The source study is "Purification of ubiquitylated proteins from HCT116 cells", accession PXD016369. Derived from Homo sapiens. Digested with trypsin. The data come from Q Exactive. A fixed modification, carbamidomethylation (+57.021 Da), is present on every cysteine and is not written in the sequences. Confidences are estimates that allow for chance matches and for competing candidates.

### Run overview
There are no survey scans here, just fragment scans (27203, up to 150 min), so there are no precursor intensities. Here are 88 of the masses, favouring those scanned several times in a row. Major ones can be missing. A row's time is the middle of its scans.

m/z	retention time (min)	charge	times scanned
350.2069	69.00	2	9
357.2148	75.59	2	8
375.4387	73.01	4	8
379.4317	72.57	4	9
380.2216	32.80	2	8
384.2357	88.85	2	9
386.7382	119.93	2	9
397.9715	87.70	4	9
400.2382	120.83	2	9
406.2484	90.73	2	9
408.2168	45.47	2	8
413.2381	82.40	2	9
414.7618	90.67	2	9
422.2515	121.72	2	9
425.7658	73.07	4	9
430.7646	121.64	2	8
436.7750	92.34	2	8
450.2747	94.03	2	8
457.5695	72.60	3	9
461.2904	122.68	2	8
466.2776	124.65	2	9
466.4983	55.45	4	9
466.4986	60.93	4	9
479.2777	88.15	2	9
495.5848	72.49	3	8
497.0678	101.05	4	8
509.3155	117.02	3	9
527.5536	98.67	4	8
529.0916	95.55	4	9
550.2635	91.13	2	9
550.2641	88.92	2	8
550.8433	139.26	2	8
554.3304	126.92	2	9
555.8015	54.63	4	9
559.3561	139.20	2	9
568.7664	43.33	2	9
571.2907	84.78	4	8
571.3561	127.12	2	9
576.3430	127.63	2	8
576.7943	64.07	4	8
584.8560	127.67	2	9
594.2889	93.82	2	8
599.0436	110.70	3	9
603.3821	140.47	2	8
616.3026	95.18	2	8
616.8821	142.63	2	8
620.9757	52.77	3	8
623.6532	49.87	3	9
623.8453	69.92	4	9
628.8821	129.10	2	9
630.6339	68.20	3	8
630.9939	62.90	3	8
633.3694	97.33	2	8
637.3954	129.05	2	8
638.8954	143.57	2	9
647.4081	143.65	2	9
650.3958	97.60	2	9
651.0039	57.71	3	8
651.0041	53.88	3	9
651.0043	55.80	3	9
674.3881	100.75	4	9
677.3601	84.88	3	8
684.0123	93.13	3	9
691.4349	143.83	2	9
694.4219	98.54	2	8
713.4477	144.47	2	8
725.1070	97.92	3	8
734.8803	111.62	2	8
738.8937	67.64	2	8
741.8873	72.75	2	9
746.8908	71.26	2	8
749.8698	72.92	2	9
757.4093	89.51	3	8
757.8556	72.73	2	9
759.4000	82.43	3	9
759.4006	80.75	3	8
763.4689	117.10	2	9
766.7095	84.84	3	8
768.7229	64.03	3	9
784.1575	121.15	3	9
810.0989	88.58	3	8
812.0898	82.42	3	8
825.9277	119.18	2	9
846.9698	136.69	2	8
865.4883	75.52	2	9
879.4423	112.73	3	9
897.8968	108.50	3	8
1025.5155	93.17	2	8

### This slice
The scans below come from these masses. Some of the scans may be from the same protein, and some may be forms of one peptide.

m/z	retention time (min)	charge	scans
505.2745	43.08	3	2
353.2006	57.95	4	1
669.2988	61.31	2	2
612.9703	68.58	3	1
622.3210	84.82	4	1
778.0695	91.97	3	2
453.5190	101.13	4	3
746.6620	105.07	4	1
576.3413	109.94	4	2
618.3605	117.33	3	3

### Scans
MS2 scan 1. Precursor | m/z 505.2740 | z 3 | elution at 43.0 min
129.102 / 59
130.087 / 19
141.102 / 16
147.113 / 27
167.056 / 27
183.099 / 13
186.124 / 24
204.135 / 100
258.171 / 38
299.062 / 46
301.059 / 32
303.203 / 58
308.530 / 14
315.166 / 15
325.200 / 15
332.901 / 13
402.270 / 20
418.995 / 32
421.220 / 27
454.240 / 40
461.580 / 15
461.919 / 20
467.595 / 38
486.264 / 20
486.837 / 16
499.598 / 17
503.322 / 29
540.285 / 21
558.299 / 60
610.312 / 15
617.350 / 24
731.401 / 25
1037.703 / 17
Peptide call: RPAESK[GG]NNTVVGK (confidence 99%)
Protein: Cytoskeleton-associated protein 2 (CKAP2, Q8WWK9)
Peak labels: 147.113: y1; 204.135: y2; 303.203: y3; 402.270: y4; 503.322: y5; 617.350: y6; 731.401: y7; 325.200: b3; 454.240: b4; 129.102: y1-H2O; 130.087: y1-NH3; 186.124: y2-H2O; 499.598: precursor-NH3³⁺; 315.166: internal NTV

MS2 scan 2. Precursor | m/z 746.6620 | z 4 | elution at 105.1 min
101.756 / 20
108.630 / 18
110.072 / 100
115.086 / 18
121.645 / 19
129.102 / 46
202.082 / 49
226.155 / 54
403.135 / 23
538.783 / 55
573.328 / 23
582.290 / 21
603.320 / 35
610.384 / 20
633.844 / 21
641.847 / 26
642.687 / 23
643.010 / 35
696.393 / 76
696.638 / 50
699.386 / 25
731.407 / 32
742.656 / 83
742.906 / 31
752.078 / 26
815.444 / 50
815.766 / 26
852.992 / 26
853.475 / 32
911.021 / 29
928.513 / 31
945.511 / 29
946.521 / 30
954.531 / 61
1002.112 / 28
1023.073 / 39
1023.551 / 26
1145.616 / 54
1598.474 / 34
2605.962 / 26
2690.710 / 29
Peptide call: SNPKIWNVHSVLNVLHSLVDKSNINR (confidence 90%)
Protein: Eukaryotic translation initiation factor 3 subunit L (EIF3L, Q9Y262)
Peak labels: 603.320: y5; 731.407: y6; 945.511: y8; 1145.616: y10; 573.328: y10²⁺; 641.847: y11²⁺; 911.021: y16²⁺; 954.531: y17²⁺; 1023.073: y18²⁺; 815.444: y21³⁺; 696.393: y24⁴⁺; 202.082: b2; 538.783: b9²⁺; 582.290: b10²⁺; 642.687: b17³⁺; 226.155: internal PK; 110.072: Imm-H; 696.638: y24⁴⁺ iso1; 946.521: y8 iso1

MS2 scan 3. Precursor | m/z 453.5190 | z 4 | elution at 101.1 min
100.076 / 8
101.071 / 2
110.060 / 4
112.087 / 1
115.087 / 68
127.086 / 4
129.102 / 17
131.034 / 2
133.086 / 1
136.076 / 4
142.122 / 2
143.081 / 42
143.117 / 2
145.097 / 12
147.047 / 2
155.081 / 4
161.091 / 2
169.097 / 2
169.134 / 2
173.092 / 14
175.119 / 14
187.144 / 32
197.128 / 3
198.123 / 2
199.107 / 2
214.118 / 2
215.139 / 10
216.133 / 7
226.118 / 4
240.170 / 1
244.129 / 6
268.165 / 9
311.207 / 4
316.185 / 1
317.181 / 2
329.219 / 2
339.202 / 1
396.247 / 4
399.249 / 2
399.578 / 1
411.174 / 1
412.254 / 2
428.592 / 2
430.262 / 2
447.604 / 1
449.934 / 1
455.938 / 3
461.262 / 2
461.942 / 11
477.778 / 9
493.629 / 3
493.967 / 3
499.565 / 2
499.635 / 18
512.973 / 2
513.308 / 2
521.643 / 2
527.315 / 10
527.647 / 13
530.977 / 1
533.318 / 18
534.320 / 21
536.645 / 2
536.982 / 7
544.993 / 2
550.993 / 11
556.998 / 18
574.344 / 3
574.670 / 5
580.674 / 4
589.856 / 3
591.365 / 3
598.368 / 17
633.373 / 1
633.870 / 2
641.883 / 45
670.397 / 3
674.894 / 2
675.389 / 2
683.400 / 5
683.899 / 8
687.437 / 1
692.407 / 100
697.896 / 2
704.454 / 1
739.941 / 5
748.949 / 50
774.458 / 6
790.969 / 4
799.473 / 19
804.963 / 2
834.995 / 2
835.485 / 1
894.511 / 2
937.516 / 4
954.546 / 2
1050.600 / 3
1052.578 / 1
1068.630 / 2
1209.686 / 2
Peptide call: AAATLTSKLYSLLFRR (confidence 99%)
Protein: Cytochrome b-c1 complex subunit 9 (UQCR10, Q9UDW1)
Peak labels: 175.119: y1; 591.365: y4; 704.454: y5; 396.247: y6²⁺; 954.546: y7; 477.778: y7²⁺; 534.320: y8²⁺; 598.368: y9²⁺; 399.249: y9³⁺; 641.883: y10²⁺; 692.407: y11²⁺; 461.942: y11³⁺; 748.949: y12²⁺; 499.635: y12³⁺; 799.473: y13²⁺; 533.318: y13³⁺; 834.995: y14²⁺; 556.998: y14³⁺; 580.674: y15³⁺; 143.081: b2; 214.118: b3; 461.262: y3-NH3; 574.344: y4-NH3; 774.458: y6-NH3; 937.516: y7-NH3; 1050.600: y8-NH3; 589.856: y9-NH3²⁺; 633.373: y10-NH3²⁺; 683.400: y11-H2O²⁺; 683.899: y11-NH3²⁺; 739.941: y12-H2O²⁺; 115.087: a2; 145.097: internal AT-CO; 155.081: internal AT-H2O; 173.092: internal AT; 187.144: internal TL-CO; 197.128: internal TL-H2O; 198.123: internal SK-H2O; 215.139: internal TL; 216.133: internal SK; 226.118: internal AAT-H2O; 244.129: internal AAT; 311.207: internal SKL-H2O; 316.185: internal TLT; 317.181: internal TSK; 329.219: internal SKL; 430.262: internal LTSK; 112.087: Imm-R-NH3; 136.076: Imm-Y; 633.870: y10-NH3²⁺ iso1

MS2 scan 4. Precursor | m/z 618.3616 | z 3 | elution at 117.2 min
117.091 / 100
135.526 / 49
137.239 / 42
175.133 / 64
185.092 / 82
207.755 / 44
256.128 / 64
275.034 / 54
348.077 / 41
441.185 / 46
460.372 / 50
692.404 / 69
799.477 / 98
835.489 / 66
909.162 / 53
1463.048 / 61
Compared with scan 3, this peptide measures about 42.02 Da heavier. Shared peaks include that scan's y11²⁺ and y13²⁺. Moved by the same mass: that scan's b2 to 185.092, b3 to 256.128.
Peptide call: [Acetyl]-AAATLTSKLYSLLFRR (confidence 60%) / none of these (confidence 40%)
Protein: Cytochrome b-c1 complex subunit 9 (UQCR10, Q9UDW1), if the peptide is right
Peak labels: 692.404: y11²⁺; 799.477: y13²⁺; 185.092: b2; 256.128: b3

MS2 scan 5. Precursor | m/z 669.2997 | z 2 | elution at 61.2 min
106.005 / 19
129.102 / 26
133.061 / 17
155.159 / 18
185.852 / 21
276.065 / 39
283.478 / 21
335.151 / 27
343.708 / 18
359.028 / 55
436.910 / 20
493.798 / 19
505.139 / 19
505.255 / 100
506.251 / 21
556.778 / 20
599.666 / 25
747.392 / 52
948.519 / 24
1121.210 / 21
Peptide call: DCDSLK[GG]GLCR (confidence 90%)
Protein: Prostate tumor-overexpressed gene 1 protein (PTOV1, Q86YD1)
Peak labels: 335.151: y2; 505.255: y4; 747.392: y5; 276.065: b2

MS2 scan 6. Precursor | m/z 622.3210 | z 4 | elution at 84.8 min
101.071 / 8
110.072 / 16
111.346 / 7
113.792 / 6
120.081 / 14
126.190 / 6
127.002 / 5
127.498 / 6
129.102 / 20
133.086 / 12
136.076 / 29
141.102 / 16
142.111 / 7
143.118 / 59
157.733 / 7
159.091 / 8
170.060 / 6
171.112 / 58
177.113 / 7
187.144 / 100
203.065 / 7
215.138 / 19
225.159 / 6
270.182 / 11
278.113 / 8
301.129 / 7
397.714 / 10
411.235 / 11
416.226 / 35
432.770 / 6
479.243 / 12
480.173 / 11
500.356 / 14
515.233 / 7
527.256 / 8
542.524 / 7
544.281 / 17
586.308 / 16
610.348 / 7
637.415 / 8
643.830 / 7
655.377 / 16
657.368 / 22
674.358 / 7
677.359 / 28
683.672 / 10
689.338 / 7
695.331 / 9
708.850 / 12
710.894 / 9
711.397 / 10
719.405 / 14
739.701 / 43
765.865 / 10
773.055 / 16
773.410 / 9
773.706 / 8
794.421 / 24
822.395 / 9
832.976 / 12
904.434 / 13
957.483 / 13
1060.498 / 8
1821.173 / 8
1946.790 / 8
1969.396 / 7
Peptide call: AVVPAK[GG]YLDEDTIYHLQPSGR (confidence 99%)
Protein: S-adenosylmethionine synthase isoform type-2 (MAT2A, P31153)
Peak labels: 416.226: y4; 544.281: y5; 657.368: y6; 794.421: y7; 397.714: y7²⁺; 957.483: y8; 479.243: y8²⁺; 586.308: y10²⁺; 643.830: y11²⁺; 765.865: y13²⁺; 822.395: y14²⁺; 683.672: y16³⁺; 739.701: y18³⁺; 171.112: b2; 270.182: b3; 708.850: b12²⁺; 527.256: y5-NH3; 143.118: a2; 187.144: internal TI-CO; 215.138: internal TI; 301.129: internal YH; 411.235: internal PAK[GG]; 101.071: Imm-Q; 110.072: Imm-H; 136.076: Imm-Y

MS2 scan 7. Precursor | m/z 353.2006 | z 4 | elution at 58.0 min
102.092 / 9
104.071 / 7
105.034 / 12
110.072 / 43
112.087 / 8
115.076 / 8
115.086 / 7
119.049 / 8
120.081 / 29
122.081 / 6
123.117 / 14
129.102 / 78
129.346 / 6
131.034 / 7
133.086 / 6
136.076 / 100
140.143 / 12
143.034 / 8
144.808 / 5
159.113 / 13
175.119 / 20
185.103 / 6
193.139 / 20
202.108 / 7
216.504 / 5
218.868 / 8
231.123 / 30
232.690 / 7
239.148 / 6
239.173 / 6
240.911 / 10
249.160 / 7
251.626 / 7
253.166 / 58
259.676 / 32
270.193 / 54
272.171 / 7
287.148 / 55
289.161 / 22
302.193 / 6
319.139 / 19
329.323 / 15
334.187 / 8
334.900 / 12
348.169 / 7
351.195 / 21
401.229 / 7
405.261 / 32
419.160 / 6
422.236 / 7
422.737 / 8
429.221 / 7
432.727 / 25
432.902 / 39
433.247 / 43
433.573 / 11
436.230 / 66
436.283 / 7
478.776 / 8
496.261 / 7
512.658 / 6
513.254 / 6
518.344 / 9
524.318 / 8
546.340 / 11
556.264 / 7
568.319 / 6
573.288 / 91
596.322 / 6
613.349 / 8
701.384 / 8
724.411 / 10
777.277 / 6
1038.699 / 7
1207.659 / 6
Peptide call: IRYLYKHFNR (confidence 99%)
Protein: Large ribosomal subunit protein mL51 (MRPL51, Q4U2R6)
Peak labels: 175.119: y1; 289.161: y2; 436.230: y3; 573.288: y4; 287.148: y4²⁺; 701.384: y5; 351.195: y5²⁺; 432.727: y6²⁺; 432.902: y9³⁺; 270.193: b2; 546.340: b4; 556.264: y4-NH3; 253.166: b2-NH3; 478.776: b7-H2O²⁺; 405.261: a3; 518.344: a4; 429.221: internal YKH; 596.322: internal RYLY; 110.072: Imm-H; 112.087: Imm-R-NH3; 120.081: Imm-F; 136.076: Imm-Y

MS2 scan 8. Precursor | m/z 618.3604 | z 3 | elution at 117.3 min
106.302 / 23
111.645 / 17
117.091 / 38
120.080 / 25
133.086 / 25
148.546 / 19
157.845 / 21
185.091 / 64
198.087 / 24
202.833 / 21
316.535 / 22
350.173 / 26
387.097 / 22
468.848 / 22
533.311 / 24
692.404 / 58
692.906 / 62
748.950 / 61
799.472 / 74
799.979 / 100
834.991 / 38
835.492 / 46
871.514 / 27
Relative to scan 3, this peptide measures about 42.01 Da heavier. Shared peaks include scan 3's y11²⁺, y12²⁺, y13²⁺ and y14²⁺. Shifted by that mass: scan 3's b2 to 185.091.
Peptide call: [Acetyl]-AAATLTSKLYSLLFRR (confidence 90%)
Protein: Cytochrome b-c1 complex subunit 9 (UQCR10, Q9UDW1)
Peak labels: 692.404: y11²⁺; 748.950: y12²⁺; 799.472: y13²⁺; 834.991: y14²⁺; 185.091: b2; 120.080: Imm-F; 692.906: y11²⁺ iso1; 799.979: y13²⁺ iso1; 835.492: y14²⁺ iso1

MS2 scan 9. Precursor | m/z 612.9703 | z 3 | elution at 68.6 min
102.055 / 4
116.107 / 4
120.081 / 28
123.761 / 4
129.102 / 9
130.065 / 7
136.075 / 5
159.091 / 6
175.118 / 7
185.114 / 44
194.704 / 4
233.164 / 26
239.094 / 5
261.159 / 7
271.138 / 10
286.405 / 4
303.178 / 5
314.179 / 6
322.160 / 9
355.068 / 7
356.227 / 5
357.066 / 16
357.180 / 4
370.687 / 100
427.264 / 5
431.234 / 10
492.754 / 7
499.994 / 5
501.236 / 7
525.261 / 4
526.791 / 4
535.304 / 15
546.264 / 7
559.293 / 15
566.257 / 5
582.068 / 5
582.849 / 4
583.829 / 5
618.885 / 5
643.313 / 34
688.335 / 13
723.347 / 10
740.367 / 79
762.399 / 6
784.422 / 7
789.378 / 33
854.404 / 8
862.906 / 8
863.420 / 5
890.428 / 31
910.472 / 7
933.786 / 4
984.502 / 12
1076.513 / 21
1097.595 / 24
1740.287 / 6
Peptide call: IFGSNK[GG]WTTEQQQR (confidence 99%)
Protein: ADP-ribosylation factor-like protein 6-interacting protein 1 (ARL6IP1, Q15041)
Peak labels: 175.118: y1; 303.178: y2; 431.234: y3; 559.293: y4; 688.335: y5; 789.378: y6; 890.428: y7; 1076.513: y8; 261.159: b2; 233.164: a2; 501.236: internal GSNK[GG]; 102.055: Imm-E; 120.081: Imm-F; 159.091: Imm-W

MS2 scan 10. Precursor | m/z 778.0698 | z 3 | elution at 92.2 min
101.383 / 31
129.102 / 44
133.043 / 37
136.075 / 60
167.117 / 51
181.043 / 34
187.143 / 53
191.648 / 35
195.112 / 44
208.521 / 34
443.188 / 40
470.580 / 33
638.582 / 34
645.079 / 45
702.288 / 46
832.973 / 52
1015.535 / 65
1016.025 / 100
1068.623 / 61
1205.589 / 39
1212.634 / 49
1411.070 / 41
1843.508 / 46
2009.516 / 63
Peptide call: not identified

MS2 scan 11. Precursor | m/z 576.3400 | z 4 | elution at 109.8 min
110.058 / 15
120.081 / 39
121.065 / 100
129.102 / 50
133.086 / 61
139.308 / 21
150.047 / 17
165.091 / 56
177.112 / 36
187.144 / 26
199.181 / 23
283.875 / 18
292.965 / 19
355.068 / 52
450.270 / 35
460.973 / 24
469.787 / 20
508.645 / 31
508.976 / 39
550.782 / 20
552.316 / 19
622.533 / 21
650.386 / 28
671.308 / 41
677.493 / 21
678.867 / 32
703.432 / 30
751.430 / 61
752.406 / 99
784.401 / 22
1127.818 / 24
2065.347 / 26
Peptide call: GDNRLDLLKLKSVVTSIFGVK (confidence 90%)
Protein: Isoleucine--tRNA ligase, cytoplasmic (IARS1, P41252)
Peak labels: 450.270: y4; 650.386: y6; 751.430: y7; 703.432: y13²⁺; 671.308: b6; 784.401: b7; 129.102: y1-H2O; 120.081: Imm-F

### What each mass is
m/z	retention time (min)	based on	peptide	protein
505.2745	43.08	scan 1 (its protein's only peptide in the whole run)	RPAESK[GG]NNTVVGK	CKAP2 (rests on one peptide)
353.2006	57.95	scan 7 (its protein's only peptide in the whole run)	IRYLYKHFNR	MRPL51 (rests on one peptide)
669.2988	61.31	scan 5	DCDSLK[GG]GLCR	PTOV1
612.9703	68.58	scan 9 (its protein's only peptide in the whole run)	IFGSNK[GG]WTTEQQQR	ARL6IP1 (rests on one peptide)
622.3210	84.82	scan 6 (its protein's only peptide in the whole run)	AVVPAK[GG]YLDEDTIYHLQPSGR	MAT2A (rests on one peptide)
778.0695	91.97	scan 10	unassigned	-
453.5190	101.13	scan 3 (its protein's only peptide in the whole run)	AAATLTSKLYSLLFRR	UQCR10 (rests on one peptide)
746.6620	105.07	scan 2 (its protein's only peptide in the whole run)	SNPKIWNVHSVLNVLHSLVDKSNINR	EIF3L (rests on one peptide)
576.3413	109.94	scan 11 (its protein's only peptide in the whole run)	GDNRLDLLKLKSVVTSIFGVK	IARS1 (rests on one peptide)
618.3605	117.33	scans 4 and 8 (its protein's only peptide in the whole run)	[Acetyl]-AAATLTSKLYSLLFRR	UQCR10 (rests on one peptide)